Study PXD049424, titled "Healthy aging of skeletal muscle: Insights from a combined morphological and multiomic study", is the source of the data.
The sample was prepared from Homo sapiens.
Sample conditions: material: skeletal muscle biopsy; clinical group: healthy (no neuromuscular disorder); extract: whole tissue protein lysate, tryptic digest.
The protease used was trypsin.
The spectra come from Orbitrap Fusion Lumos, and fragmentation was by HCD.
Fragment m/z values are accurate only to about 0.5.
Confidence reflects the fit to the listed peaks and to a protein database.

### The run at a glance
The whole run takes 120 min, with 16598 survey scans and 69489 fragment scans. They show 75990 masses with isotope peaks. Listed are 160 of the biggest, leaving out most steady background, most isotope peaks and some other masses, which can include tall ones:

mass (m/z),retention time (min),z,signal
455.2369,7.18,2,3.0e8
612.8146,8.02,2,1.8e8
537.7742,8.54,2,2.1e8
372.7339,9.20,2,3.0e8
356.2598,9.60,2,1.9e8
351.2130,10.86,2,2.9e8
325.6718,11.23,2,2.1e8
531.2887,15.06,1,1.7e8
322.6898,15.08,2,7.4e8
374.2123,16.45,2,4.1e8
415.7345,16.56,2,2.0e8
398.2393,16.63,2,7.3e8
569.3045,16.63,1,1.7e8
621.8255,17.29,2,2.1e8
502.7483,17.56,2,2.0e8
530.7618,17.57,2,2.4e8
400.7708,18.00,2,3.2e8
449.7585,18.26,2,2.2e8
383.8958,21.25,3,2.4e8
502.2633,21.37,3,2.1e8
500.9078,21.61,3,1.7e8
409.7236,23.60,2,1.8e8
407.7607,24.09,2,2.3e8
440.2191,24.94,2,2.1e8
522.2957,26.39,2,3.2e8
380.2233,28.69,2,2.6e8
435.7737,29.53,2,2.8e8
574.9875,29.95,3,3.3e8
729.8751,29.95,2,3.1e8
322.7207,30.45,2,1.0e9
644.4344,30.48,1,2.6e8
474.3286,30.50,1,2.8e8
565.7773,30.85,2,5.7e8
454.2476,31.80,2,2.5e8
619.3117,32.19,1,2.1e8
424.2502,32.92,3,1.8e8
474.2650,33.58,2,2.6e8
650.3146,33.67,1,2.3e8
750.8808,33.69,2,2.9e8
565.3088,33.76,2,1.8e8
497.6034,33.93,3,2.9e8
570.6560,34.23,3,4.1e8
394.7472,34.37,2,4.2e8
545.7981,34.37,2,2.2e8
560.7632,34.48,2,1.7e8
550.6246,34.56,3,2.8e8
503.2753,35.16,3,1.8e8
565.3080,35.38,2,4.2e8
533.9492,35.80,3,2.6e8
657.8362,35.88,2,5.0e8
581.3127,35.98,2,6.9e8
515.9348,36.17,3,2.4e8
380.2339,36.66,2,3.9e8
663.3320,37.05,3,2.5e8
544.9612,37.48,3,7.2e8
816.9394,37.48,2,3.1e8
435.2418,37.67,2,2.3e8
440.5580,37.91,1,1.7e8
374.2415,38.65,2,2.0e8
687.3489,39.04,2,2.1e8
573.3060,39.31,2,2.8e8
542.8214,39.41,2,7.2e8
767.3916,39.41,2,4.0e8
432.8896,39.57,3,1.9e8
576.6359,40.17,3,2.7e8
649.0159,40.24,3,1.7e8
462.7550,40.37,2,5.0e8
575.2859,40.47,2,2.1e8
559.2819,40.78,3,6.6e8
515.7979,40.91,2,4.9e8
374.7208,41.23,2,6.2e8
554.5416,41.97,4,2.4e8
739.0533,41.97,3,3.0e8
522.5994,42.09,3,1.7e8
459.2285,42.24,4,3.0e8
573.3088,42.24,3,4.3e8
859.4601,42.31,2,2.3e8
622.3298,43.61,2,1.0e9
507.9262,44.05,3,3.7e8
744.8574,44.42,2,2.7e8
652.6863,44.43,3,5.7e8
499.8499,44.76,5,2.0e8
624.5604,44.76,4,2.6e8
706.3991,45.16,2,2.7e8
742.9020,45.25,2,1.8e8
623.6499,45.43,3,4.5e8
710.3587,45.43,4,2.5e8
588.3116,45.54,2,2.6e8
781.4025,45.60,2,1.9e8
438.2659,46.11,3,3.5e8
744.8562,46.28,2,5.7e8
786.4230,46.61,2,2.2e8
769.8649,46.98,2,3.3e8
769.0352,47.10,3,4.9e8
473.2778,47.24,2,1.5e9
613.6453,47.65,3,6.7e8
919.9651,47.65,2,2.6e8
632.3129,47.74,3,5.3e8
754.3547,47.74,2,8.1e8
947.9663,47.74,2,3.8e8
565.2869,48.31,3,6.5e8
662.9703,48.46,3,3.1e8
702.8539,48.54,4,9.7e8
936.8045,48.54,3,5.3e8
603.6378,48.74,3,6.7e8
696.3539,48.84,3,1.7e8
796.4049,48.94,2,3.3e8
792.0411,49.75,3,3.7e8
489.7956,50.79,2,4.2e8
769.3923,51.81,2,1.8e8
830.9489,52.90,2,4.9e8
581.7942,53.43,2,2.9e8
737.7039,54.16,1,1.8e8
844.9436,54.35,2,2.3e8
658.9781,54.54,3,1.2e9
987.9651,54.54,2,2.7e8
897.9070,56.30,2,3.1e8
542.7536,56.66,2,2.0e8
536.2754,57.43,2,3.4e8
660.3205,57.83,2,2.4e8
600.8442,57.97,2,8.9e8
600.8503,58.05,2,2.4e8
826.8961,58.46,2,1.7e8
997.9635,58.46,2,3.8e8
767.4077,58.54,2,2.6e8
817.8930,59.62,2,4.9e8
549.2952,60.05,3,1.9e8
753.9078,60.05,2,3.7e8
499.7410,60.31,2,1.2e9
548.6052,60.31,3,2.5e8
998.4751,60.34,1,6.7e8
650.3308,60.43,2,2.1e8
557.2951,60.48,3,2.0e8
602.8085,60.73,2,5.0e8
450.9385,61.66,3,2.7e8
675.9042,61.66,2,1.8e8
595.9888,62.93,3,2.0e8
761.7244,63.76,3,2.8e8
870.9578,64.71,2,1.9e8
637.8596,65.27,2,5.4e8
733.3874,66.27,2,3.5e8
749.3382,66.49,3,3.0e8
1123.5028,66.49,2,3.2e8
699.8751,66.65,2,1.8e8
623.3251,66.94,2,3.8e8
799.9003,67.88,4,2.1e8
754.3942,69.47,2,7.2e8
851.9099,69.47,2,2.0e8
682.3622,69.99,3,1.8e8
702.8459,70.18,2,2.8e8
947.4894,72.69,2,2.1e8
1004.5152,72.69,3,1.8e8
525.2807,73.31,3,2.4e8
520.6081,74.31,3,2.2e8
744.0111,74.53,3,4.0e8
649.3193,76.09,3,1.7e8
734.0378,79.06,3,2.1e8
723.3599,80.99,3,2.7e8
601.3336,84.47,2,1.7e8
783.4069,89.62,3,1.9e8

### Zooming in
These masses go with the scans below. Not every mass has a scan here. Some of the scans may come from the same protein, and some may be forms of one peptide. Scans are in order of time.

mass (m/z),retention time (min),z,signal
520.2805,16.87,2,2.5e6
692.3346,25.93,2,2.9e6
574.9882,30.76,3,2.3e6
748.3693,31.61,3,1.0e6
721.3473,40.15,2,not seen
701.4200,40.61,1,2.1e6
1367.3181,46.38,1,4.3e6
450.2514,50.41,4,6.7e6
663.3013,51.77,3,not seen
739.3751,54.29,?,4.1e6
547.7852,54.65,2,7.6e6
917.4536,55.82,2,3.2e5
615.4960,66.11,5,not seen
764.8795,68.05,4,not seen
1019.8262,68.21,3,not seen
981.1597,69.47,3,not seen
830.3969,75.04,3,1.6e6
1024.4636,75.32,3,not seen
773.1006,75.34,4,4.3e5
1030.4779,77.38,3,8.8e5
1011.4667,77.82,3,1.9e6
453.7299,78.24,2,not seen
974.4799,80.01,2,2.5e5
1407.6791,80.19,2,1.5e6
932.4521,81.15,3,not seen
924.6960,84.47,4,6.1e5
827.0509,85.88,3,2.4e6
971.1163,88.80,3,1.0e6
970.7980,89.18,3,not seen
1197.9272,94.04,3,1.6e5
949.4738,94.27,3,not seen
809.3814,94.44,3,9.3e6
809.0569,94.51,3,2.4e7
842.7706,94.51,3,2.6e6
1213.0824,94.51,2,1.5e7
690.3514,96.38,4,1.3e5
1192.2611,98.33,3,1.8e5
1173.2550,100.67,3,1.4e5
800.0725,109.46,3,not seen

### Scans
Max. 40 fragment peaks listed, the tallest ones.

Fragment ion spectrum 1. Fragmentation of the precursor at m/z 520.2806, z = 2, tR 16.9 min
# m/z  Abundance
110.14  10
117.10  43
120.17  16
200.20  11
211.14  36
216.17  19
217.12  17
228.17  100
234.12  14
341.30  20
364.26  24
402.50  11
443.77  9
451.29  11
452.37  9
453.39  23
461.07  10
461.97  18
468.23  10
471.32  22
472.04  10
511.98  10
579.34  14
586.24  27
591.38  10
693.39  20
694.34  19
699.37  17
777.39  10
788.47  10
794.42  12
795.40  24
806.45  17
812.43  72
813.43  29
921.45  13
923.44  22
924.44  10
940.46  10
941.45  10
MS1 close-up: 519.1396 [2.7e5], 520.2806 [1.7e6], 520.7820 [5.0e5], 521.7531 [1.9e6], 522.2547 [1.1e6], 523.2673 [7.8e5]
Candidate: VQLLHSQNT (confident, 99%)
Assignments: 120.17 (y1+), 234.12 (y2+), 586.24 (y5+), 699.37 (y6+), 812.43 (y7+), 940.46 (y8+), 228.17 (b2+), 341.30 (b3+), 591.38 (b5+), 806.45 (b7+), 794.42 (y7-H2O+), 795.40 (y7-NH3+), 923.44 (y8-NH3+), 211.14 (b2-NH3+), 788.47 (b7-H2O+), 200.20 (a2+), 110.14 (Imm-H), 813.43 (y7+ isotope), 924.44 (y8-NH3+ isotope)

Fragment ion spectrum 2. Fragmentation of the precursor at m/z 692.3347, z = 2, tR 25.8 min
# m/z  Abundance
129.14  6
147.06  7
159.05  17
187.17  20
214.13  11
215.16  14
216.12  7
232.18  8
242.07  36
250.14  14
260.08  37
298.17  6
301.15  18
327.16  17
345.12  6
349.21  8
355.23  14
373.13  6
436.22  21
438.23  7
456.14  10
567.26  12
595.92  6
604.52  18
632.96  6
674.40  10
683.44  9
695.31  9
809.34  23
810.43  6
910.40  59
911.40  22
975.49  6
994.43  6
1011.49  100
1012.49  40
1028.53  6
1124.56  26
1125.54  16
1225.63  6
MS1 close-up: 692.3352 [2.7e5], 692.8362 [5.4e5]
Candidate: TGTLTTNQMSVCK (confident, 99%)
Assignments: 147.06 (y1+), 250.14 (y2+), 349.21 (y3+), 436.22 (y4+), 567.26 (y5+), 695.31 (y6+), 809.34 (y7+), 910.40 (y8+), 1011.49 (y9+), 1124.56 (y10+), 1225.63 (y11+), 159.05 (b2+), 260.08 (b3+), 373.13 (b4+), 129.14 (y1-H2O+), 994.43 (y9-NH3+), 604.52 (y11-H2O++), 632.96 (y12-H2O++), 242.07 (b3-H2O+), 355.23 (b4-H2O+), 456.14 (b5-H2O+), 345.12 (a4+), 683.44 (p-H2O++), 810.43 (y7+ isotope), 911.40 (y8+ isotope), 1012.49 (y9+ isotope), 1125.54 (y10+ isotope)

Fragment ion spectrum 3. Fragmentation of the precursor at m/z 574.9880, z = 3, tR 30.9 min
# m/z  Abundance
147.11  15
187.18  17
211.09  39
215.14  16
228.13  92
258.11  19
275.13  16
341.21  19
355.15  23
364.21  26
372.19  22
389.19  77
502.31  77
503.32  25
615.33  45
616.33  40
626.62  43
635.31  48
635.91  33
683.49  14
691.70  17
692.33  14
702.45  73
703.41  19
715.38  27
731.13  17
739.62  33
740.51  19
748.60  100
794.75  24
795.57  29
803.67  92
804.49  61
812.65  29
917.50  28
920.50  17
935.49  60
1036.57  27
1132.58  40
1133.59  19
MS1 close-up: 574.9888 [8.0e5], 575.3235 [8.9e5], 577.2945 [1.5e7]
Compared with scan 1, this peptide measures about 683.40 Da heavier. The peaks in common include that scan's b2+ and b3+. Moved by the same mass: scan 1's y2+ to 917.50 (y8+ here).
Candidate: VQLLHSQNTSLINQK (confident, 99%)
Assignments: 147.11 (y1+), 275.13 (y2+), 389.19 (y3+), 502.31 (y4+), 615.33 (y5+), 702.45 (y6+), 917.50 (y8+), 1132.58 (y10+), 635.31 (y11++), 691.70 (y12++), 748.60 (y13++), 812.65 (y14++), 228.13 (b2+), 341.21 (b3+), 920.50 (b8+), 258.11 (y2-NH3+), 372.19 (y3-NH3+), 211.09 (b2-NH3+), 503.32 (y4+ isotope), 703.41 (y6+ isotope), 1133.59 (y10+ isotope)

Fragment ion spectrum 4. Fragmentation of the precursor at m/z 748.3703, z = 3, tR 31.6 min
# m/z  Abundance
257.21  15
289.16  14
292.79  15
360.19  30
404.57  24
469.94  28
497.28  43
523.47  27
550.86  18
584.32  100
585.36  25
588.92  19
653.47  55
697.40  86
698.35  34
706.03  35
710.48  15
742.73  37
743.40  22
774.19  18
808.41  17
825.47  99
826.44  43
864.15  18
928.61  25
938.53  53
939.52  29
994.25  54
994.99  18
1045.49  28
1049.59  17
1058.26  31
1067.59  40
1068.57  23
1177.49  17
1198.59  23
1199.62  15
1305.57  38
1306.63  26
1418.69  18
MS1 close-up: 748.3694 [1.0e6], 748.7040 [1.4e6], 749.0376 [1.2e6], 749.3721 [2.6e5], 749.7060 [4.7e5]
Candidate: KKMEGDLNEMEIQLSHANR (confident, 99%)
Assignments: 289.16 (y2+), 360.19 (y3+), 497.28 (y4+), 584.32 (y5+), 292.79 (y5++), 697.40 (y6+), 825.47 (y7+), 938.53 (y8+), 469.94 (y8++), 1067.59 (y9+), 1198.59 (y10+), 864.15 (y15++), 928.61 (y16++), 994.25 (y17++), 1058.26 (y18++), 706.03 (y18+++), 257.21 (b2+), 1045.49 (b9+), 523.47 (b9++), 588.92 (b10++), 1305.57 (b11+), 653.47 (b11++), 1418.69 (b12+), 774.19 (b13++), 808.41 (y7-NH3+), 742.73 (p-H2O+++), 585.36 (y5+ isotope), 698.35 (y6+ isotope), 826.44 (y7+ isotope), 939.52 (y8+ isotope), 1068.57 (y9+ isotope), 1199.62 (y10+ isotope), 1306.63 (b11+ isotope)

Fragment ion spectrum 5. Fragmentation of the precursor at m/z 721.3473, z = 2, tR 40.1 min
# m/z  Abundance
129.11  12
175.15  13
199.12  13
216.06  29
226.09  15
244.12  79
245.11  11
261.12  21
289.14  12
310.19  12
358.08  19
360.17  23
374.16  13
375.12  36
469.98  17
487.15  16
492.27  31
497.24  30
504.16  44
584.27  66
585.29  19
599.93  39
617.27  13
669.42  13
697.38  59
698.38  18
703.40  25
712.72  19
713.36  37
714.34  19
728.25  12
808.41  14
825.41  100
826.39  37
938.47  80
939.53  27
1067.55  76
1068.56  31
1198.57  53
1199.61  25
Compared with scan 4, this peptide measures about 801.41 Da lighter. Recurring here: scan 4's y4+, y5+, y6+, y7+, y8+, y8++, y9+ and y10+. Moved by the same mass: scan 4's b9+ to 244.12 (b2+ here), b11+ to 504.16 (b4+ here), b12+ to 617.27 (b5+ here).
Candidate: NEMEIQLSHANR (confident, 99%)
Assignments: 175.15 (y1+), 289.14 (y2+), 360.17 (y3+), 497.24 (y4+), 584.27 (y5+), 697.38 (y6+), 825.41 (y7+), 938.47 (y8+), 469.98 (y8++), 1067.55 (y9+), 1198.57 (y10+), 599.93 (y10++), 244.12 (b2+), 375.12 (b3+), 504.16 (b4+), 617.27 (b5+), 808.41 (y7-NH3+), 226.09 (b2-H2O+), 358.08 (b3-NH3+), 487.15 (b4-NH3+), 728.25 (b6-NH3+), 216.06 (a2+), 585.29 (y5+ isotope), 698.38 (y6+ isotope), 826.39 (y7+ isotope), 939.53 (y8+ isotope), 1068.56 (y9+ isotope), 1199.61 (y10+ isotope)

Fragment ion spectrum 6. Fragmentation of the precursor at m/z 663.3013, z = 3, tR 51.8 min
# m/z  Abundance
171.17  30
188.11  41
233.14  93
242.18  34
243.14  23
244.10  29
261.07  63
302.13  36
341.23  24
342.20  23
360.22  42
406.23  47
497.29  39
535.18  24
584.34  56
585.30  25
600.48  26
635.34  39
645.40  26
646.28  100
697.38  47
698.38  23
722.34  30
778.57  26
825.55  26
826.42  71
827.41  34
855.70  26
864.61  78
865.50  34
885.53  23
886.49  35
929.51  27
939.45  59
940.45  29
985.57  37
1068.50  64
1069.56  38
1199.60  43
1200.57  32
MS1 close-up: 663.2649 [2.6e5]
Relative to scan 4, this peptide measures about 255.21 Da lighter. Shared peaks include scan 4's y3+, y4+, y5+, y6+ and y15++. Moved by the same mass, divided by the ion's charge: that scan's b13++ to 646.28 (b11++ here).
Candidate: MEGDLNEMEIQ[Deamidated]LSHANR (fairly confident, 95%)
Assignments: 360.22 (y3+), 497.29 (y4+), 584.34 (y5+), 697.38 (y6+), 826.42 (y7+), 939.45 (y8+), 1068.50 (y9+), 535.18 (y9++), 1199.60 (y10+), 600.48 (y10++), 722.34 (y12++), 778.57 (y13++), 864.61 (y15++), 261.07 (b2+), 646.28 (b11++), 244.10 (b2-NH3+), 233.14 (a2+), 585.30 (y5+ isotope), 698.38 (y6+ isotope), 827.41 (y7+ isotope), 940.45 (y8+ isotope), 1069.56 (y9+ isotope), 1200.57 (y10+ isotope)

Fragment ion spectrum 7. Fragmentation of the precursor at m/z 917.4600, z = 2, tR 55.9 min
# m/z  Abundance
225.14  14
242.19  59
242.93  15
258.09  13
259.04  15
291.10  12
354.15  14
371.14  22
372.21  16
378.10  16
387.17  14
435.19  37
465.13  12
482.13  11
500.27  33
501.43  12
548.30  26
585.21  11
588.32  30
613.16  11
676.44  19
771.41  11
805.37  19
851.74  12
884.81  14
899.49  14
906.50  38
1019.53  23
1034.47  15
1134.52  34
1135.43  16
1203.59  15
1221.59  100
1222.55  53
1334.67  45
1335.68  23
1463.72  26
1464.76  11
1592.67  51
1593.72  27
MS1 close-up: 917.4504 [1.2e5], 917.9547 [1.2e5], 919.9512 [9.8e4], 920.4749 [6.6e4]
Candidate: LQEEISDLTEQLGSSGK (confident, 99%)
Assignments: 291.10 (y3+), 378.10 (y4+), 435.19 (y5+), 548.30 (y6+), 676.44 (y7+), 805.37 (y8+), 906.50 (y9+), 1019.53 (y10+), 1134.52 (y11+), 1221.59 (y12+), 1334.67 (y13+), 1463.72 (y14+), 1592.67 (y15+), 242.19 (b2+), 371.14 (b3+), 500.27 (b4+), 1203.59 (y12-H2O+), 225.14 (b2-NH3+), 354.15 (b3-NH3+), 482.13 (b4-H2O+), 501.43 (b4+ isotope), 1135.43 (y11+ isotope), 1222.55 (y12+ isotope), 1335.68 (y13+ isotope), 1464.76 (y14+ isotope), 1593.72 (y15+ isotope)

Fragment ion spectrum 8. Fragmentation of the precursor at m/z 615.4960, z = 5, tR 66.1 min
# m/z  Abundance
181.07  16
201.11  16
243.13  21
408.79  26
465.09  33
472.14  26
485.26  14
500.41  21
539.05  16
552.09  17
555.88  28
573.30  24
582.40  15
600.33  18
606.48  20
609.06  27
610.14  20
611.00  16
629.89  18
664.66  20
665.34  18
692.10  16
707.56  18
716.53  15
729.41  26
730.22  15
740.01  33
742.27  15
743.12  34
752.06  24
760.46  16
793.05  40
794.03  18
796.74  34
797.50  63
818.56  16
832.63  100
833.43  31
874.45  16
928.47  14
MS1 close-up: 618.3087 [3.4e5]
Candidate: KQLEAEKM[Oxidation]ELQSALEEAEASLEHEEGK isolated at M+1 (doubtful, 30%); KQLEAEKM[Oxidation]ELQ[Deamidated]SALEEAEASLEHEEGK (doubtful, 25%); KQ[Deamidated]LEAEKM[Oxidation]ELQSALEEAEASLEHEEGK (doubtful, 10%)
Assignments (best match): 928.47 (y8+), 465.09 (y8++), 500.41 (y9++), 729.41 (y13++), 609.06 (b10++), 716.53 (b12++), 752.06 (b13++), 743.12 (b13-H2O++), 582.40 (b15+++ or y5-NH3+)

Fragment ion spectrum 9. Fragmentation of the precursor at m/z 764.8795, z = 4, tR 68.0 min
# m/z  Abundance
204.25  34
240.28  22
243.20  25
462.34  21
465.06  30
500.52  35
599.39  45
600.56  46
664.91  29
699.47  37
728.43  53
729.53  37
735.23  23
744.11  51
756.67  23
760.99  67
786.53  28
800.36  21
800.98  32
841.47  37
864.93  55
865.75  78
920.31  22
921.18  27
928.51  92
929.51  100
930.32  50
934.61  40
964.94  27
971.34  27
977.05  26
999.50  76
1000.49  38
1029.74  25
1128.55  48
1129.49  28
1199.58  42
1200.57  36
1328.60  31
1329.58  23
Candidate: KQLEAEKMELQSALEEAEASLEHEEGK (fairly confident, 90%)
Assignments: 204.25 (y2+), 462.34 (y4+), 599.39 (y5+), 728.43 (y6+), 841.47 (y7+), 928.51 (y8+), 465.06 (y8++), 999.50 (y9+), 500.52 (y9++), 1128.55 (y10+), 1199.58 (y11+), 600.56 (y11++), 1328.60 (y12+), 699.47 (b6+), 744.11 (b13++), 800.36 (b14++), 964.94 (b17++), 1029.74 (b18++), 240.28 (b2-NH3+), 664.91 (b11++ or y12++), 864.93 (y16++ or b15++), 1000.49 (y9+ isotope), 1129.49 (y10+ isotope), 1200.57 (y11+ isotope), 1329.58 (y12+ isotope)

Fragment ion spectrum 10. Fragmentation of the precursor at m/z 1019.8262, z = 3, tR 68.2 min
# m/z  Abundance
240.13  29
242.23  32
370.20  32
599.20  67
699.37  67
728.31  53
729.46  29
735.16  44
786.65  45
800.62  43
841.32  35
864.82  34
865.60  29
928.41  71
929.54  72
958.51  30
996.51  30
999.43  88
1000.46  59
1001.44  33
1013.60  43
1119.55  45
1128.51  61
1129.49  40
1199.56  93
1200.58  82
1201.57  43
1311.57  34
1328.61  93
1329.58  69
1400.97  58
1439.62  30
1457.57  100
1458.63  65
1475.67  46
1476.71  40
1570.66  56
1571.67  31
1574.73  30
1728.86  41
Compared with scan 9, this peptide measures about 0.97 Da heavier. Recurring here: that scan's y5+, y6+, y7+, y8+, y9+, y10+, y11+ and y12+.
Candidate: KQLEAEKMELQ[Deamidated]SALEEAEASLEHEEGK (tentative, 60%); KQLEAEKMELQSALEEAEASLEHEEGK isolated at M+1 (doubtful, 35%)
Either deamidation, or the instrument picked a heavier isotope.
Assignments (best match): 599.20 (y5+), 728.31 (y6+), 841.32 (y7+), 928.41 (y8+), 999.43 (y9+), 1128.51 (y10+), 1199.56 (y11+), 1328.61 (y12+), 1457.57 (y13+), 1570.66 (y14+), 1728.86 (y16+), 864.82 (y16++), 929.54 (y17++), 1400.97 (y25++), 370.20 (b3+), 699.37 (b6+), 958.51 (b8+), 1439.62 (y13-H2O+), 240.13 (b2-NH3+), 1311.57 (y12-NH3+ or b11-H2O+), 1000.46 (y9+ isotope), 1129.49 (y10+ isotope), 1458.63 (y13+ isotope), 1571.67 (y14+ isotope)

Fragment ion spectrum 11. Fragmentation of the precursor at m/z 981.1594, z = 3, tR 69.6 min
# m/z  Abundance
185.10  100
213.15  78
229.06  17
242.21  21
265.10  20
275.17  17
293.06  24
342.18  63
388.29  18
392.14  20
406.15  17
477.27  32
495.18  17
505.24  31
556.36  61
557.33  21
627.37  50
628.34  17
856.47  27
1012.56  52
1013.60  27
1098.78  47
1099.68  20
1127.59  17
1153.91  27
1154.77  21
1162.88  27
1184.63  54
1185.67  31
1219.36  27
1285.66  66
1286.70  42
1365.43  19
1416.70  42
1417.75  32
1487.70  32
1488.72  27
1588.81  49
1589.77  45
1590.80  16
Candidate: IVEYLQSYDEITAMTGDGVNDAPALKK (confident, 99%)
Assignments: 275.17 (y2+), 388.29 (y3+), 556.36 (y5+), 627.37 (y6+), 856.47 (y8+), 1012.56 (y10+), 1127.59 (y11+), 1184.63 (y12+), 1285.66 (y13+), 1416.70 (y14+), 1487.70 (y15+), 1588.81 (y16+), 1098.78 (y21++), 1162.88 (y22++), 1219.36 (y23++), 1365.43 (y25++), 213.15 (b2+), 342.18 (b3+), 505.24 (b4+), 185.10 (a2+), 477.27 (a4+), 557.33 (y5+ isotope), 628.34 (y6+ isotope), 1013.60 (y10+ isotope), 1185.67 (y12+ isotope), 1286.70 (y13+ isotope), 1417.75 (y14+ isotope), 1488.72 (y15+ isotope), 1589.77 (y16+ isotope)

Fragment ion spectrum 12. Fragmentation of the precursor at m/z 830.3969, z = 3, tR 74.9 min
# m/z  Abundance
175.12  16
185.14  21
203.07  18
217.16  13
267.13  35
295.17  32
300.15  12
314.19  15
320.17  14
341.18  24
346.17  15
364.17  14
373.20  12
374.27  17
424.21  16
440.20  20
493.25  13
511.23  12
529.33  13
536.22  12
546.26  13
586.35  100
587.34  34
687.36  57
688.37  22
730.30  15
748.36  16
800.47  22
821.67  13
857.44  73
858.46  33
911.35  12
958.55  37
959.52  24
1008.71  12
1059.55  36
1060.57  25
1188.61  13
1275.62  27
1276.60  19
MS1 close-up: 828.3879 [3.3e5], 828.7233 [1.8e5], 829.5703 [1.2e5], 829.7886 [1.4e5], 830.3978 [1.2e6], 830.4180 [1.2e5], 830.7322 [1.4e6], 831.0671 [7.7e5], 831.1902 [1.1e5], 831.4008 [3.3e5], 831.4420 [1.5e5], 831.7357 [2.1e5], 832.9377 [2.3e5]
Candidate: TTEECLAYFGVSETTGLTPDQVK (confident, 99%)
Assignments: 374.27 (y3+), 586.35 (y5+), 687.36 (y6+), 800.47 (y7+), 857.44 (y8+), 958.55 (y9+), 1059.55 (y10+), 1188.61 (y11+), 1275.62 (y12+), 203.07 (b2+), 748.36 (b7+), 911.35 (b8+), 185.14 (b2-H2O+), 314.19 (b3-H2O+), 546.26 (b5-H2O+), 730.30 (b7-H2O+), 175.12 (a2+), 536.22 (a5+), 587.34 (y5+ isotope), 688.37 (y6+ isotope), 858.46 (y8+ isotope), 959.52 (y9+ isotope), 1060.57 (y10+ isotope), 1276.60 (y12+ isotope)

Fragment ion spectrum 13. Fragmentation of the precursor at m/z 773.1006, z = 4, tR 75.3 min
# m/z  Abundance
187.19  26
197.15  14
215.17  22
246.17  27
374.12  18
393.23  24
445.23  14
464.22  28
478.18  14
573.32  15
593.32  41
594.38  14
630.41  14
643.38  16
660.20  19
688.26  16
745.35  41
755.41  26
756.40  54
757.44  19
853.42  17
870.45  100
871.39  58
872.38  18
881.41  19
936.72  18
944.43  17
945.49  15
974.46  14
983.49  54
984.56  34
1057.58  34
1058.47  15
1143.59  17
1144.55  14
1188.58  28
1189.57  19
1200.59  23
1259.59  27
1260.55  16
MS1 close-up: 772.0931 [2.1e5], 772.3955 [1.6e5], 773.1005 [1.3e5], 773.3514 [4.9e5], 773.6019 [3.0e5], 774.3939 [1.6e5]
Candidate: LTEDEVEKLMAGQEDSNGC[Carbamidomethyl]INYEAFVK (fairly confident, 90%)
Assignments: 246.17 (y2+), 393.23 (y3+), 464.22 (y4+), 593.32 (y5+), 756.40 (y6+), 870.45 (y7+), 983.49 (y8+), 1143.59 (y9+), 1200.59 (y10+), 215.17 (b2+), 944.43 (b8+), 1057.58 (b9+), 1188.58 (b10+), 1259.59 (b11+), 630.41 (b11++), 853.42 (y7-NH3+), 187.19 (a2+), 197.15 (b2-H2O+ or y3++), 594.38 (y5+ isotope), 757.44 (y6+ isotope), 871.39 (y7+ isotope), 984.56 (y8+ isotope), 1058.47 (b9+ isotope), 1144.55 (y9+ isotope), 1189.57 (b10+ isotope), 1260.55 (b11+ isotope)

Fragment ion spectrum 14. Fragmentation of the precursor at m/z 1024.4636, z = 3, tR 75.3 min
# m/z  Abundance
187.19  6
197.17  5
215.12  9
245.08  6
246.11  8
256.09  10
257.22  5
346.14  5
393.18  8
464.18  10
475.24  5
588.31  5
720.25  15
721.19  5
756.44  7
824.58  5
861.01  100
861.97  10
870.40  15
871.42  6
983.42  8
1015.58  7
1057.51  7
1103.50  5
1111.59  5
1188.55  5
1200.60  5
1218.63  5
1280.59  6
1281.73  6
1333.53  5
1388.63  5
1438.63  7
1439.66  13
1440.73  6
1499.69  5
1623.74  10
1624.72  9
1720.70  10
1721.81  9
Candidate: LTEDEVEKLMAGQED[Dehydrated]SNGC[Carbamidomethyl]INYEAFVK (doubtful, 20%); LTEDEVEKLMAGQE[Dehydrated]DSNGC[Carbamidomethyl]INYEAFVK (doubtful, 5%); LTEDEVEKLMAGQEDS[Dehydrated]NGC[Carbamidomethyl]INYEAFVK (doubtful, 5%)
The doubt is over which residue is modified.
Assignments (best match): 246.11 (y2+), 393.18 (y3+), 464.18 (y4+), 756.44 (y6+), 870.40 (y7+), 983.42 (y8+), 1200.60 (y10+), 215.12 (b2+), 588.31 (b5+), 1057.51 (b9+), 1188.55 (b10+), 187.19 (a2+), 871.42 (y7+ isotope)

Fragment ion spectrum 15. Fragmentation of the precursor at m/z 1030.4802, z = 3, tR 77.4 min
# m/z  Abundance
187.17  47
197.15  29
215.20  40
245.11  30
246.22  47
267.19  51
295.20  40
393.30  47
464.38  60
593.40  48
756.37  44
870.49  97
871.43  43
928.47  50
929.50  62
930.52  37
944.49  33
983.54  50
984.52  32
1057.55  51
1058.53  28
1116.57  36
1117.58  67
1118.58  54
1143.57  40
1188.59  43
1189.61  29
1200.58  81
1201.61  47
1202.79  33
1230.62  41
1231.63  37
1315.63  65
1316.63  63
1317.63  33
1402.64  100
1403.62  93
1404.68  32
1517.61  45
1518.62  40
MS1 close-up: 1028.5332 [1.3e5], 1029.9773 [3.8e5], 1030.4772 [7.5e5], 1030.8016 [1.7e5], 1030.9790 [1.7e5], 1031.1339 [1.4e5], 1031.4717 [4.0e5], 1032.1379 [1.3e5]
The same neutral mass as scan 13, in a different charge state, but 2 min later. Shared peaks include scan 13's y3+, y4+, y5+, y6+, y7+, y8+, y9+ and y10+.
Candidate: LTEDEVEKLMAGQEDSNGC[Carbamidomethyl]INYEAFVK (fairly confident, 90%)
Assignments: 246.22 (y2+), 393.30 (y3+), 464.38 (y4+), 593.40 (y5+), 756.37 (y6+), 870.49 (y7+), 983.54 (y8+), 1143.57 (y9+), 1200.58 (y10+), 215.20 (b2+), 944.49 (b8+), 1057.55 (b9+), 1188.59 (b10+), 187.17 (a2+), 197.15 (b2-H2O+ or y3++), 871.43 (y7+ isotope), 984.52 (y8+ isotope), 1058.53 (b9+ isotope), 1189.61 (b10+ isotope), 1201.61 (y10+ isotope)

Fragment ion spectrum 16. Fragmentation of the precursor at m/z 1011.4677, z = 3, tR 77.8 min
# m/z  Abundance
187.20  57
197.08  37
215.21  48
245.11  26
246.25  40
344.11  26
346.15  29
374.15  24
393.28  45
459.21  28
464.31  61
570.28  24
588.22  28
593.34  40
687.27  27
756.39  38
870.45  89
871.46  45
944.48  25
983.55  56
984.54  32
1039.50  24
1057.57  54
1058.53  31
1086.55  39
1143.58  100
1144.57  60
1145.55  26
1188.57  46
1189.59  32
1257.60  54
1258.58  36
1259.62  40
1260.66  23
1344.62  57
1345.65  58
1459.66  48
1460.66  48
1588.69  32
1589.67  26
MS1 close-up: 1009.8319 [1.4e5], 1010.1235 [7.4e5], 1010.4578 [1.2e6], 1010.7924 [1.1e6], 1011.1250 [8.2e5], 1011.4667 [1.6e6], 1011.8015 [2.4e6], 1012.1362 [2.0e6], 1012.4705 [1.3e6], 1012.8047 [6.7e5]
Relative to scan 13, the neutral mass is about 56.99 Da lighter. The peaks in common include scan 13's b11+, y2+, y3+, y4+, y5+, y6+, y7+ and y8+. Moved by the same mass: scan 13's y9+ to 1086.55, y10+ to 1143.58.
Candidate: LTEDEVEKLMAGQEDSNGCINYEAFVK (confident, 99%)
Assignments: 246.25 (y2+), 393.28 (y3+), 464.31 (y4+), 593.34 (y5+), 756.39 (y6+), 870.45 (y7+), 983.55 (y8+), 1086.55 (y9+), 1143.58 (y10+), 1257.60 (y11+), 1344.62 (y12+), 1459.66 (y13+), 1588.69 (y14+), 215.21 (b2+), 344.11 (b3+), 459.21 (b4+), 588.22 (b5+), 687.27 (b6+), 944.48 (b8+), 1057.57 (b9+), 1188.57 (b10+), 1259.62 (b11+), 570.28 (b5-H2O+), 1039.50 (b9-H2O+), 187.20 (a2+), 197.08 (y3++ or b2-H2O+), 871.46 (y7+ isotope), 984.54 (y8+ isotope), 1058.53 (b9+ isotope), 1144.57 (y10+ isotope), 1189.59 (b10+ isotope), 1258.58 (y11+ isotope), 1260.66 (b11+ isotope), 1460.66 (y13+ isotope), 1589.67 (y14+ isotope)

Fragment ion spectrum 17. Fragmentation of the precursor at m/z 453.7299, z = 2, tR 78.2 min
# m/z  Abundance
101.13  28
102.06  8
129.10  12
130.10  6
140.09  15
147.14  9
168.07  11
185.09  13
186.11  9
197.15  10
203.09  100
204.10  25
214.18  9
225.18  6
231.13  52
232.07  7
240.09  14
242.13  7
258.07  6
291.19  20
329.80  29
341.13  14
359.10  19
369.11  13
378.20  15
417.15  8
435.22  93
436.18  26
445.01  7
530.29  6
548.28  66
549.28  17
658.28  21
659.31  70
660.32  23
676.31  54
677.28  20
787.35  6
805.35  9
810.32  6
Against scan 7, the neutral mass is about 927.46 Da lighter. Recurring here: scan 7's y3+, y4+, y5+, y6+, y7+ and y8+.
Candidate: TEQLGSSGK (confident, 99%)
Assignments: 147.14 (y1+), 204.10 (y2+), 291.19 (y3+), 378.20 (y4+), 435.22 (y5+), 548.28 (y6+), 676.31 (y7+), 805.35 (y8+), 231.13 (b2+), 359.10 (b3+), 129.10 (y1-H2O+), 417.15 (y5-H2O+), 530.29 (y6-H2O+), 659.31 (y7-NH3+), 329.80 (y7-H2O++), 787.35 (y8-H2O+), 341.13 (b3-H2O+), 203.09 (a2+), 436.18 (y5+ isotope), 549.28 (y6+ isotope), 660.32 (y7-NH3+ isotope), 677.28 (y7+ isotope)

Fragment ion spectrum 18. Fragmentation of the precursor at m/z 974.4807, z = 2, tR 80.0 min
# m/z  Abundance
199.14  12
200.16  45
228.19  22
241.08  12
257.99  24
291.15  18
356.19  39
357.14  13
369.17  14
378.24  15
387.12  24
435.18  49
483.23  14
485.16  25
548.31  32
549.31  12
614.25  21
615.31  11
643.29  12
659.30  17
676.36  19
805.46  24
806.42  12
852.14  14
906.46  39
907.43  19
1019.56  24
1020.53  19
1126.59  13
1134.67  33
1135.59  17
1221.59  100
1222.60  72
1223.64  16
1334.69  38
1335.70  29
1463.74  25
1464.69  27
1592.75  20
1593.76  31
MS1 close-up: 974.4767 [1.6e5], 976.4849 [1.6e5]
Relative to scan 7, this peptide measures about 114.04 Da heavier. The peaks in common include that scan's y8+, y9+, y10+, y11+, y12+, y13+, y14+ and y15+. Shifted by that mass: scan 7's b2+ to 356.19 (b3+ here), b3+ to 485.16 (b4+ here), b4+ to 614.25 (b5+ here).
Candidate: NLQEEISDLTEQLGSSGK (confident, 99%)
Assignments: 291.15 (y3+), 378.24 (y4+), 435.18 (y5+), 548.31 (y6+), 676.36 (y7+), 805.46 (y8+), 906.46 (y9+), 1019.56 (y10+), 1134.67 (y11+), 1221.59 (y12+), 1334.69 (y13+), 1463.74 (y14+), 1592.75 (y15+), 228.19 (b2+), 356.19 (b3+), 485.16 (b4+), 614.25 (b5+), 659.30 (y7-NH3+), 852.14 (y16-H2O++), 1126.59 (b10-NH3+), 200.16 (a2+), 357.14 (b3+ isotope), 549.31 (y6+ isotope), 806.42 (y8+ isotope), 907.43 (y9+ isotope), 1020.53 (y10+ isotope), 1135.59 (y11+ isotope), 1222.60 (y12+ isotope), 1335.70 (y13+ isotope), 1464.69 (y14+ isotope)

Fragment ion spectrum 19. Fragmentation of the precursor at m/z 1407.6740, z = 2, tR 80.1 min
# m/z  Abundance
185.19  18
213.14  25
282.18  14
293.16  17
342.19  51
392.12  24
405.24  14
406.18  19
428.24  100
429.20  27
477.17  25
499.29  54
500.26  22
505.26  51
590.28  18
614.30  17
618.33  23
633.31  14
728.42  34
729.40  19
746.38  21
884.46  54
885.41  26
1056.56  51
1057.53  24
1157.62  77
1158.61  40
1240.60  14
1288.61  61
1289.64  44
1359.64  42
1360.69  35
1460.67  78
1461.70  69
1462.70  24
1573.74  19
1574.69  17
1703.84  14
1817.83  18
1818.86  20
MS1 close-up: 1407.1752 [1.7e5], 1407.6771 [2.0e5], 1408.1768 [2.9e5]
Candidate: IVEYLQSYDEITAMTGDGVNDAPALK isolated at M+1 (tentative, 40%); IVEYLQSYDEITAMTGDGVN[Deamidated]DAPALK (doubtful, 20%)
Assignments (best match): 428.24 (y4+), 499.29 (y5+), 614.30 (y6+), 728.42 (y7+), 884.46 (y9+), 1056.56 (y11+), 1157.62 (y12+), 1288.61 (y13+), 1359.64 (y14+), 1460.67 (y15+), 1573.74 (y16+), 1817.83 (y18+), 213.14 (b2+), 342.19 (b3+), 505.26 (b4+), 618.33 (b5+), 746.38 (b6+), 1240.60 (b10+), 185.19 (a2+), 477.17 (a4+), 590.28 (a5+), 429.20 (y4+ isotope), 500.26 (y5+ isotope), 885.41 (y9+ isotope), 1057.53 (y11+ isotope), 1158.61 (y12+ isotope), 1289.64 (y13+ isotope), 1360.69 (y14+ isotope), 1461.70 (y15+ isotope), 1574.69 (y16+ isotope), 1818.86 (y18+ isotope)

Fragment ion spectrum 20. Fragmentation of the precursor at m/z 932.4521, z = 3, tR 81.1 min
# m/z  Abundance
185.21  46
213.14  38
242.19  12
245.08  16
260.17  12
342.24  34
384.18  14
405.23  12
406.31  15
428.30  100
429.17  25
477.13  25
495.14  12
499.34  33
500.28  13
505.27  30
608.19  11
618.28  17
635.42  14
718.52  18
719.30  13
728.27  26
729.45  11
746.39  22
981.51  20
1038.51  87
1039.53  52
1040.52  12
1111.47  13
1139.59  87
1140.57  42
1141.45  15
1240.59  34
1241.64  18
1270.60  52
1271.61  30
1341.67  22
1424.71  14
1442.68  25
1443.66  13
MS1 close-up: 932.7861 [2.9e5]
Relative to scan 11, this peptide measures about 146.12 Da lighter. Shared peaks include that scan's b2+, b3+ and b4+. Moved by the same mass: that scan's y11+ to 981.51 (y10+ here), y12+ to 1038.51 (y11+ here), y13+ to 1139.59 (y12+ here), y14+ to 1270.60 (y13+ here), y16+ to 1442.68 (y15+ here).
Candidate: IVEYLQSYDEITAMTGD[Dehydrated]GVNDAPALK (leaning, 75%); IVEYLQSYDEITAMTGDGVND[Dehydrated]APALK (doubtful, 10%)
The doubt is over which residue is modified.
Assignments (best match): 260.17 (y2+), 428.30 (y4+), 499.34 (y5+), 981.51 (y10+), 1038.51 (y11+), 1139.59 (y12+), 1270.60 (y13+), 1442.68 (y15+), 213.14 (b2+), 342.24 (b3+), 505.27 (b4+), 618.28 (b5+), 746.39 (b6+), 1111.47 (b9+), 1240.59 (b10+), 242.19 (y2-H2O+), 1424.71 (y15-H2O+), 185.21 (a2+), 1341.67 (y14+ or y25++), 429.17 (y4+ isotope), 500.28 (y5+ isotope), 1039.53 (y11+ isotope), 1140.57 (y12+ isotope), 1241.64 (b10+ isotope), 1271.61 (y13+ isotope), 1443.66 (y15+ isotope)

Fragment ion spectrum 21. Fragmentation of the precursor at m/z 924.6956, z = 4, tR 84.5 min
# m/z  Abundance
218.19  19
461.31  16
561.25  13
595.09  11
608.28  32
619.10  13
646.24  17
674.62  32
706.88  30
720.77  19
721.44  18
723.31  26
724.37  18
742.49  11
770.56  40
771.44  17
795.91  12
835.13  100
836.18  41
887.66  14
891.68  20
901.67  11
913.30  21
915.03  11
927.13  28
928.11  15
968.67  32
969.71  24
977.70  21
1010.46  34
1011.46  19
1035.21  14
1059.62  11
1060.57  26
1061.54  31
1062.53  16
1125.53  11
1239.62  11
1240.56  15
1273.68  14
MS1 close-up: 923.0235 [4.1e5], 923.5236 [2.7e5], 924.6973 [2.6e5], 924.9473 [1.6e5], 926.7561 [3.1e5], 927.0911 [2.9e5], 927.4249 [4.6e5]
Candidate: NDKPVRPGQYDGLVELATICALCNDSSLDFNEAK (fairly confident, 90%)
Assignments: 218.19 (y2+), 461.31 (y4+), 608.28 (y5+), 723.31 (y6+), 1010.46 (y9+), 1125.53 (y10+), 1239.62 (y11+), 720.77 (b13++), 770.56 (b14++), 835.13 (b15++), 891.68 (b16++), 927.13 (b17++), 977.70 (b18++), 968.67 (b18-H2O++), 1011.46 (y9+ isotope)

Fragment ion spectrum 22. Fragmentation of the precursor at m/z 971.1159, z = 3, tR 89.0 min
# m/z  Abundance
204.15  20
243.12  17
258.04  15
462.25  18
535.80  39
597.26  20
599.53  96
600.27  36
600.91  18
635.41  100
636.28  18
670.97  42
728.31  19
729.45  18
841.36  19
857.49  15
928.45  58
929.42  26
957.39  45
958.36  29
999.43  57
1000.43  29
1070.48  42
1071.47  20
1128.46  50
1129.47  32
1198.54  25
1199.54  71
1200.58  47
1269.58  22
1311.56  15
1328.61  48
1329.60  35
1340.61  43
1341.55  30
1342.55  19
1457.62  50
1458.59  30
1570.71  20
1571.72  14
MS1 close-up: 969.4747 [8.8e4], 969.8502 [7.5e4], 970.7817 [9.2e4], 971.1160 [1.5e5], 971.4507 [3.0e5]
Candidate: none found

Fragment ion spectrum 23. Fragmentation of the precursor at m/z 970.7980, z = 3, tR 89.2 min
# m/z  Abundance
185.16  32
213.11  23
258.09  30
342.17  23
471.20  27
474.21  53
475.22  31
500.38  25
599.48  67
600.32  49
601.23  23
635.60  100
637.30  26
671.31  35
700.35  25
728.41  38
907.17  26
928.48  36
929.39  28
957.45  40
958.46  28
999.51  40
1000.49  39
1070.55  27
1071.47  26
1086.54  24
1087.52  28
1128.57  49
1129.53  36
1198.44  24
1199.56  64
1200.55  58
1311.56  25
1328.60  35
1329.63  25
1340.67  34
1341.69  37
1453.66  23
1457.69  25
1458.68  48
Candidate: QLE[Dehydrated]AEKMELQSALEEAEASLEHEEGK (doubtful, 10%); QLEAE[Dehydrated]KMELQSALEEAEASLEHEEGK (doubtful, 10%); QLEAEKME[Dehydrated]LQSALEEAEASLEHEEGK (doubtful, 10%); QLEAEKMELQS[Dehydrated]ALEEAEASLEHEEGK (doubtful, 5%)
The doubt is over which residue is modified.
Assignments (best match): 599.48 (y5+), 728.41 (y6+), 928.48 (y8+), 999.51 (y9+), 500.38 (y9++), 1128.57 (y10+), 1199.56 (y11+), 1328.60 (y12+), 1457.69 (y13+), 700.35 (y19+++), 471.20 (b8++), 635.60 (b11++), 1340.67 (b12+), 671.31 (b12++), 1453.66 (b13+), 1311.56 (y12-NH3+), 1129.53 (y10+ isotope), 1200.55 (y11+ isotope), 1329.63 (y12+ isotope)

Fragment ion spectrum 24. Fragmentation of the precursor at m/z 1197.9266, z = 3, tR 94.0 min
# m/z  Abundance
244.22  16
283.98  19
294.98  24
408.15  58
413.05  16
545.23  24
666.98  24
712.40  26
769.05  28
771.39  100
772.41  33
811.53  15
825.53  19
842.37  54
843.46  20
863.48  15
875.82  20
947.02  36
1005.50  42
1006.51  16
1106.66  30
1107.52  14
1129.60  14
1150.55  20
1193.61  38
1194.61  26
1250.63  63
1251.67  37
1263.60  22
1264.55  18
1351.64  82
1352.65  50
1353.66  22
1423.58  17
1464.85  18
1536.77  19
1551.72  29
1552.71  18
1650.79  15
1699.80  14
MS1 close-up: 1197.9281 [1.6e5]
Candidate: M[Oxidation]FIIDKVDGDIC[Carbamidomethyl]LLNEFSITGSTYAPEGEVLK isolated at M+1 (confident, 98%)
Assignments: 545.23 (y5+), 771.39 (y7+), 842.37 (y8+), 1005.50 (y9+), 1106.66 (y10+), 1193.61 (y11+), 1250.63 (y12+), 1351.64 (y13+), 1464.85 (y14+), 1551.72 (y15+), 294.98 (b2+), 408.15 (b3+), 863.48 (b7+), 1150.55 (b10+), 1263.60 (b11+), 1423.58 (b12+), 712.40 (b12++), 1536.77 (b13+), 769.05 (b13++), 825.53 (b14++), 947.02 (b16++), 772.41 (y7+ isotope), 843.46 (y8+ isotope), 1006.51 (y9+ isotope), 1107.52 (y10+ isotope), 1194.61 (y11+ isotope), 1251.67 (y12+ isotope), 1264.55 (b11+ isotope), 1352.65 (y13+ isotope), 1552.71 (y15+ isotope)

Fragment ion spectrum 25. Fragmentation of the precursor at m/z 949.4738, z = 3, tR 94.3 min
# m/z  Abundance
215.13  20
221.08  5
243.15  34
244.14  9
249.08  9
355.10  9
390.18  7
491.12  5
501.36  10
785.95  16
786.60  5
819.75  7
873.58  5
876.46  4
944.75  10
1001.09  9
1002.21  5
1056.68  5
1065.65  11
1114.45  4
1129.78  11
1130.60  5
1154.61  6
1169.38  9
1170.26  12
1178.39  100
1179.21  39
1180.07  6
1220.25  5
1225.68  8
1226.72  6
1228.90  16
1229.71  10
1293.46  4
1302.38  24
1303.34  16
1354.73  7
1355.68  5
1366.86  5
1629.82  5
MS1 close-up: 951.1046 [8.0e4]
Candidate: IEFTPEQIEEFKEAFMLFDRTPK isolated at M+1 (leaning, 70%); IEFTPEQ[Deamidated]IEEFKEAFMLFDRTPK (doubtful, 20%)
Either deamidation, or the instrument picked a heavier isotope.
Assignments (best match): 244.14 (y2+), 501.36 (y4+), 876.46 (y7+), 1154.61 (y9+), 1225.68 (y10+), 1354.73 (y11+), 1629.82 (y13+), 944.75 (y15++), 1001.09 (y16++), 1129.78 (y18++), 1178.39 (y19++), 785.95 (y19+++), 1228.90 (y20++), 819.75 (y20+++), 1302.38 (y21++), 1366.86 (y22++), 243.15 (b2+), 390.18 (b3+), 491.12 (b4+), 1169.38 (y19-H2O++), 215.13 (a2+), 1226.72 (y10+ isotope), 1355.68 (y11+ isotope)

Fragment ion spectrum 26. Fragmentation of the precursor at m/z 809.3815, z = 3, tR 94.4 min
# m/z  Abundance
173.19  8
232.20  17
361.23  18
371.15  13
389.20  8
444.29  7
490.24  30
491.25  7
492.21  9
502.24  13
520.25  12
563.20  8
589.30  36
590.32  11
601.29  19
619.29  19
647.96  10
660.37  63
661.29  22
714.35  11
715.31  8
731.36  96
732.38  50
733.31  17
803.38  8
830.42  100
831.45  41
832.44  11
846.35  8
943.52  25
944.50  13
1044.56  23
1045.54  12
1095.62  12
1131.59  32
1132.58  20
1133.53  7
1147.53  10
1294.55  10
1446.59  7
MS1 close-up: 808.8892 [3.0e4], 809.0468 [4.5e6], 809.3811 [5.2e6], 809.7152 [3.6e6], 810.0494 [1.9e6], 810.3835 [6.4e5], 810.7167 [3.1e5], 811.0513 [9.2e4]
Candidate: TASEMVLADDN[Deamidated]FSTIVAAVEEGR (tentative, 50%); TASEMVLADDNFSTIVAAVEEGR isolated at M+1 (doubtful, 30%)
Either deamidation, or the instrument picked a heavier isotope.
Assignments (best match): 232.20 (y2+), 361.23 (y3+), 490.24 (y4+), 589.30 (y5+), 660.37 (y6+), 731.36 (y7+), 830.42 (y8+), 943.52 (y9+), 1044.56 (y10+), 1131.59 (y11+), 173.19 (b2+), 389.20 (b4+), 520.25 (b5+), 619.29 (b6+), 803.38 (b8+), 371.15 (b4-H2O+), 502.24 (b5-H2O+), 601.29 (b6-H2O+), 492.21 (a5+), 714.35 (b7-H2O+ or y7-NH3+), 491.25 (y4+ isotope), 590.32 (y5+ isotope), 661.29 (y6+ isotope), 831.45 (y8+ isotope), 944.50 (y9+ isotope), 1045.54 (y10+ isotope), 1132.58 (y11+ isotope)

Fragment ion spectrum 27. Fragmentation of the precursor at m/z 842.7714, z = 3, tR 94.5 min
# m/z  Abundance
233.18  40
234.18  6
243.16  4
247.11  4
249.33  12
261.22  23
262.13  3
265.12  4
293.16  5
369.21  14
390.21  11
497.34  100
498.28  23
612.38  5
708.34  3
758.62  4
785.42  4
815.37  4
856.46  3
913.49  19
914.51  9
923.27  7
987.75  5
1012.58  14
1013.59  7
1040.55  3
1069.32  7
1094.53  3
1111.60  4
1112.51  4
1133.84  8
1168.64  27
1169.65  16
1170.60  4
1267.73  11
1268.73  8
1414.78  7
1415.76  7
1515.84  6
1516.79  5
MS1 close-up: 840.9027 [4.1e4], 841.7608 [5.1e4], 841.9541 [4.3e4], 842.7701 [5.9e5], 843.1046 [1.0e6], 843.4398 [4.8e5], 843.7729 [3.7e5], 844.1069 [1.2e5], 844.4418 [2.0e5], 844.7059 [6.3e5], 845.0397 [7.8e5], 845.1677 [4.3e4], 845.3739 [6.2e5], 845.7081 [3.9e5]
Candidate: FLEYETDLTFVGVVGMLDPPRK (confident, 99%)
Assignments: 497.34 (y4+), 249.33 (y4++), 612.38 (y5+), 856.46 (y7+), 913.49 (y8+), 1012.58 (y9+), 1111.60 (y10+), 1168.64 (y11+), 1267.73 (y12+), 1414.78 (y13+), 1515.84 (y14+), 758.62 (y14++), 923.27 (y17++), 987.75 (y18++), 1069.32 (y19++), 1133.84 (y20++), 261.22 (b2+), 390.21 (b3+), 1112.51 (b9+), 243.16 (b2-H2O+), 233.18 (a2+), 498.28 (y4+ isotope), 914.51 (y8+ isotope), 1013.59 (y9+ isotope), 1169.65 (y11+ isotope), 1268.73 (y12+ isotope), 1516.79 (y14+ isotope)

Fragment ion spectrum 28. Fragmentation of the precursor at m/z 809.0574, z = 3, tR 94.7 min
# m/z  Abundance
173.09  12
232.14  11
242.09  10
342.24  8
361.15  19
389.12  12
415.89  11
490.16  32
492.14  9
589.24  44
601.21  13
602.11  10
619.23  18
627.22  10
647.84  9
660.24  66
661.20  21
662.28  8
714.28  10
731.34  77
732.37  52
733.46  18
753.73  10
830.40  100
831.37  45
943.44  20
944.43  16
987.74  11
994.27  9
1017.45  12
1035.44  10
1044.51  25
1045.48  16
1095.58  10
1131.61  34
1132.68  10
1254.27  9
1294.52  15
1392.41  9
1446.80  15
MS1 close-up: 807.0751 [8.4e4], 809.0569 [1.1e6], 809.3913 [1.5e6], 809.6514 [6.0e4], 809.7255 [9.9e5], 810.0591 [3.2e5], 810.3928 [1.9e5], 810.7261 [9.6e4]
Candidate: TASEMVLADDNFSTIVAAVEEGR (confident, 99%)
Assignments: 232.14 (y2+), 361.15 (y3+), 490.16 (y4+), 589.24 (y5+), 660.24 (y6+), 731.34 (y7+), 830.40 (y8+), 415.89 (y8++), 943.44 (y9+), 1044.51 (y10+), 1131.61 (y11+), 173.09 (b2+), 389.12 (b4+), 619.23 (b6+), 1294.52 (b12+), 647.84 (b12++), 242.09 (b3-H2O+), 601.21 (b6-H2O+), 492.14 (a5+), 714.28 (b7-H2O+ or y7-NH3+), 661.20 (y6+ isotope), 831.37 (y8+ isotope), 1045.48 (y10+ isotope), 1132.68 (y11+ isotope)

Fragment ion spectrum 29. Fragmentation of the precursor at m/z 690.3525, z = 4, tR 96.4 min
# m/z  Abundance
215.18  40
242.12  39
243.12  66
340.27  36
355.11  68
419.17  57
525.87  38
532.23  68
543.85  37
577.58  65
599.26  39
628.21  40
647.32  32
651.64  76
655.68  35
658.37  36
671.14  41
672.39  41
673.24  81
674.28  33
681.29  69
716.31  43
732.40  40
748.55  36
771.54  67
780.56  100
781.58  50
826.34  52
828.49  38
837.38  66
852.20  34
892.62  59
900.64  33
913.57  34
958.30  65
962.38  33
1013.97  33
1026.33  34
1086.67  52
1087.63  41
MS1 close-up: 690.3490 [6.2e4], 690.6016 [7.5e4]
Candidate: IKIEFTPEQIEEFKEAFM[Oxidation]LFD[Dehydrated]R (fairly confident, 85%)
Assignments: 419.17 (y3+), 532.23 (y4+), 340.27 (y5++), 826.34 (y6+), 1026.33 (y8+), 716.31 (y11++), 780.56 (y12++), 837.38 (y13++), 1013.97 (y16++), 242.12 (b2+), 732.40 (b6+), 1086.67 (b9+), 543.85 (b9++), 1087.63 (b9+ isotope)

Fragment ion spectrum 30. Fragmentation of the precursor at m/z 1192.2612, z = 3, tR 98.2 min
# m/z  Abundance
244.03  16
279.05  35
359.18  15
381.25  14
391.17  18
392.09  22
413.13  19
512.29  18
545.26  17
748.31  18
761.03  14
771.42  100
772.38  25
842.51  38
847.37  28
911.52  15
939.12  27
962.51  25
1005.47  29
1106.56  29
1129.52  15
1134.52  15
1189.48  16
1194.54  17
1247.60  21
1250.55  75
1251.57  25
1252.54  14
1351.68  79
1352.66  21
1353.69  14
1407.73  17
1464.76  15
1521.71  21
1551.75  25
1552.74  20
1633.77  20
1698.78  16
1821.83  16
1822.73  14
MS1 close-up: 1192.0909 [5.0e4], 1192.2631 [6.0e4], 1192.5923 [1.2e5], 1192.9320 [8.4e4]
Candidate: MFIIDKVDGDIC[Carbamidomethyl]LLNEFSITGSTYAPEGEVLK (confident, 99%)
Assignments: 359.18 (y3+), 545.26 (y5+), 771.42 (y7+), 842.51 (y8+), 1005.47 (y9+), 1106.56 (y10+), 1250.55 (y12+), 1351.68 (y13+), 1464.76 (y14+), 1551.75 (y15+), 1698.78 (y16+), 279.05 (b2+), 392.09 (b3+), 748.31 (b6+), 847.37 (b7+), 962.51 (b8+), 1134.52 (b10+), 1247.60 (b11+), 1407.73 (b12+), 761.03 (b13++), 1633.77 (b14+), 939.12 (b16++), 772.38 (y7+ isotope), 1251.57 (y12+ isotope), 1352.66 (y13+ isotope), 1552.74 (y15+ isotope)

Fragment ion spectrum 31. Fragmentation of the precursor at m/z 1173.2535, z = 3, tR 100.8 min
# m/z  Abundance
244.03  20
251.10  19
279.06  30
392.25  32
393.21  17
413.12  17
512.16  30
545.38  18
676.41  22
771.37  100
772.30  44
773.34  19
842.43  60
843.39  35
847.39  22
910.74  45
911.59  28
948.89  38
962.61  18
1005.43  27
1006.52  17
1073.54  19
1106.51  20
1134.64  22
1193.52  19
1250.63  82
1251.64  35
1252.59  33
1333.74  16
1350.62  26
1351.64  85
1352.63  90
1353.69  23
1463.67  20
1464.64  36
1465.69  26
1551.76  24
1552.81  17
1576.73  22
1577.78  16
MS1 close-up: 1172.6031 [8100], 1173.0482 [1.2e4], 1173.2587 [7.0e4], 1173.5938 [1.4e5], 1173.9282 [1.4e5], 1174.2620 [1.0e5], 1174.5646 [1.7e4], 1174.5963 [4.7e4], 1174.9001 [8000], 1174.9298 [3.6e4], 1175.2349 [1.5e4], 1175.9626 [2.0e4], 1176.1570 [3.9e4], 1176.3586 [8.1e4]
Relative to scan 30, this peptide measures about 57.02 Da lighter. Recurring here: scan 30's y7+, y8+, y9+, y10+, y12+, y13+, y14+ and y15+. Moved by the same mass, divided by the ion's charge: scan 30's b12+ to 1350.62, b14+ to 1576.73, b16++ to 910.74.
Candidate: MFIIDKVDGDICLLNEFSITGSTYAPEGEVLK (confident, 99%)
Assignments: 545.38 (y5+), 771.37 (y7+), 842.43 (y8+), 1005.43 (y9+), 1106.51 (y10+), 1193.52 (y11+), 1250.63 (y12+), 1351.64 (y13+), 1464.64 (y14+), 1551.76 (y15+), 279.06 (b2+), 392.25 (b3+), 847.39 (b7+), 1350.62 (b12+), 1463.67 (b13+), 1576.73 (b14+), 910.74 (b16++), 251.10 (a2+), 962.61 (b8+ or y18-H2O++), 1134.64 (b20++ or b10+), 772.30 (y7+ isotope), 843.39 (y8+ isotope), 1006.52 (y9+ isotope), 1251.64 (y12+ isotope), 1352.63 (y13+ isotope), 1465.69 (y14+ isotope), 1552.81 (y15+ isotope), 1577.78 (b14+ isotope)

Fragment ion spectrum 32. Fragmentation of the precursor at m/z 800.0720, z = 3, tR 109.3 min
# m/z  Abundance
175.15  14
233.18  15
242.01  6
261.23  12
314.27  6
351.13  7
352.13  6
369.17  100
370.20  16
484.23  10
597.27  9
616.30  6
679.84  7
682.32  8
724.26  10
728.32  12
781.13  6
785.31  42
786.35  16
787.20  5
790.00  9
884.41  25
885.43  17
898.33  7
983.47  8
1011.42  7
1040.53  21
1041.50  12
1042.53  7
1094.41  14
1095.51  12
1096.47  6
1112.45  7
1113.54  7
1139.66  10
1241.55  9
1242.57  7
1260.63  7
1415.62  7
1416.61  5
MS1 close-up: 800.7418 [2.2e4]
Compared with scan 27, the neutral mass is about 128.10 Da lighter. The peaks in common include scan 27's b2+ and b9+. Moved by the same mass: that scan's y4+ to 369.17 (y3+ here), y5+ to 484.23 (y4+ here), y7+ to 728.32 (y6+ here), y8+ to 785.31 (y7+ here), y9+ to 884.41 (y8+ here).
Candidate: FLEYETDLTFVGVVGMLDPPR (confident, 99%)
Assignments: 175.15 (y1+), 369.17 (y3+), 484.23 (y4+), 597.27 (y5+), 728.32 (y6+), 785.31 (y7+), 884.41 (y8+), 983.47 (y9+), 1040.53 (y10+), 1139.66 (y11+), 261.23 (b2+), 682.32 (b5+), 898.33 (b7+), 1011.42 (b8+), 1112.45 (b9+), 679.84 (b11++), 1415.62 (b12+), 351.13 (y3-H2O+), 1094.41 (b9-H2O+), 1241.55 (b10-H2O+), 233.18 (a2+), 370.20 (y3+ isotope), 786.35 (y7+ isotope), 885.43 (y8+ isotope), 1041.50 (y10+ isotope), 1095.51 (b9-H2O+ isotope), 1242.57 (b10-H2O+ isotope), 1416.61 (b12+ isotope)

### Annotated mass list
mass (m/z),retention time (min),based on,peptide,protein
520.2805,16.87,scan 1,VQLLHSQNT,MYH7 (or a close relative)
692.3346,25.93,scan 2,TGTLTTNQMSVCK,ATP2A1
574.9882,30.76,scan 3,VQLLHSQNTSLINQK,MYH7 (or a close relative)
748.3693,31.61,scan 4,KKMEGDLNEMEIQLSHANR,MYH7 (or a close relative)
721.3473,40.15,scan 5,NEMEIQLSHANR,MYH7 (or a close relative)
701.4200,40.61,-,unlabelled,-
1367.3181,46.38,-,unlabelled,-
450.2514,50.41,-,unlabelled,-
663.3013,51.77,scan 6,MEGDLNEMEIQ[Deamidated]LSHANR,MYH7 (or a close relative)
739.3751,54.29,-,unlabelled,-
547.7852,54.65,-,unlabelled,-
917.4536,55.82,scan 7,LQEEISDLTEQLGSSGK,MYH7
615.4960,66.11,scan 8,KQLEAEKM[Oxidation]ELQSALEEAEASLEHEEGK isolated at M+1 (only a guess),"MYH7, if the peptide is right"
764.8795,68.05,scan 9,KQLEAEKMELQSALEEAEASLEHEEGK,MYH7
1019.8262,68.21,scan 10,KQLEAEKMELQ[Deamidated]SALEEAEASLEHEEGK (uncertain),MYH7
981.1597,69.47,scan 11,IVEYLQSYDEITAMTGDGVNDAPALKK,ATP2A1
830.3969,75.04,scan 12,TTEECLAYFGVSETTGLTPDQVK,ATP2A1
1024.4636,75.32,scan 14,LTEDEVEKLMAGQED[Dehydrated]SNGC[Carbamidomethyl]INYEAFVK (only a guess),"MYL3, if the peptide is right"
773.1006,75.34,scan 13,LTEDEVEKLMAGQEDSNGC[Carbamidomethyl]INYEAFVK,MYL3
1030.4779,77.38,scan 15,LTEDEVEKLMAGQEDSNGC[Carbamidomethyl]INYEAFVK,MYL3
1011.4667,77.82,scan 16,LTEDEVEKLMAGQEDSNGCINYEAFVK,MYL3
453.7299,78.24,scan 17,TEQLGSSGK,MYH7
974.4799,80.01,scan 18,NLQEEISDLTEQLGSSGK,MYH7
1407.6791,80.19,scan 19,IVEYLQSYDEITAMTGDGVNDAPALK isolated at M+1 (only a guess),"ATP2A1, if the peptide is right"
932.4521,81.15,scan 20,IVEYLQSYDEITAMTGD[Dehydrated]GVNDAPALK (site uncertain),ATP2A1
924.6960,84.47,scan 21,NDKPVRPGQYDGLVELATICALCNDSSLDFNEAK,ATP2A1
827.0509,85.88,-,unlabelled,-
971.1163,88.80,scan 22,unlabelled,-
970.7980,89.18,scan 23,QLE[Dehydrated]AEKMELQSALEEAEASLEHEEGK (only a guess),"MYH7, if the peptide is right"
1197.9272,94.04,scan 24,M[Oxidation]FIIDKVDGDIC[Carbamidomethyl]LLNEFSITGSTYAPEGEVLK isolated at M+1,ATP2A1
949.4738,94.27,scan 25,IEFTPEQIEEFKEAFMLFDRTPK isolated at M+1 (uncertain),MYL3
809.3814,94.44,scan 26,TASEMVLADDN[Deamidated]FSTIVAAVEEGR (only a guess),"ATP2A1 (or a close relative), if the peptide is right"
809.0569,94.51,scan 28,TASEMVLADDNFSTIVAAVEEGR,ATP2A1 (or a close relative)
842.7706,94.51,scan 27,FLEYETDLTFVGVVGMLDPPRK,ATP2A1
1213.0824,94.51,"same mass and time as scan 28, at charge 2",TASEMVLADDNFSTIVAAVEEGR,ATP2A1 (or a close relative)
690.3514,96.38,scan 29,IKIEFTPEQIEEFKEAFM[Oxidation]LFD[Dehydrated]R,MYL3
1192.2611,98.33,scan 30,MFIIDKVDGDIC[Carbamidomethyl]LLNEFSITGSTYAPEGEVLK,ATP2A1
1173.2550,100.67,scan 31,MFIIDKVDGDICLLNEFSITGSTYAPEGEVLK,ATP2A1
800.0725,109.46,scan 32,FLEYETDLTFVGVVGMLDPPR,ATP2A1

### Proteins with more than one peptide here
- Scans 1, 3, 4, 5, 6, 7, 9, 10, 17 and 18: 9 peptides of Myosin-7 (MYH7, P12883). These scans cover residues 1504-1521, 1531-1557, 1616-1634 and 1713-1727 of its 1935 residues. 5 of the peptides could also come from a close relative. Scans 8 and 23 may belong here too.
- Scans 2, 11, 12, 20, 21, 24, 27, 28, 30, 31 and 32: 9 peptides of Sarcoplasmic/endoplasmic reticulum calcium ATPase 1 (ATP2A1, O14983). These scans cover residues 8-30, 353-431, 584-605, 687-713 and 729-751 of its 1001 residues. 1 of the peptides could also come from a close relative. Scans 19 and 26 may belong here too.
- Scans 13, 15, 16, 25 and 29: 3 peptides of Myosin light chain 3 (MYL3, P08590). These scans cover residues 42-66 and 164-190 of its 195 residues. Scan 14 may belong here too.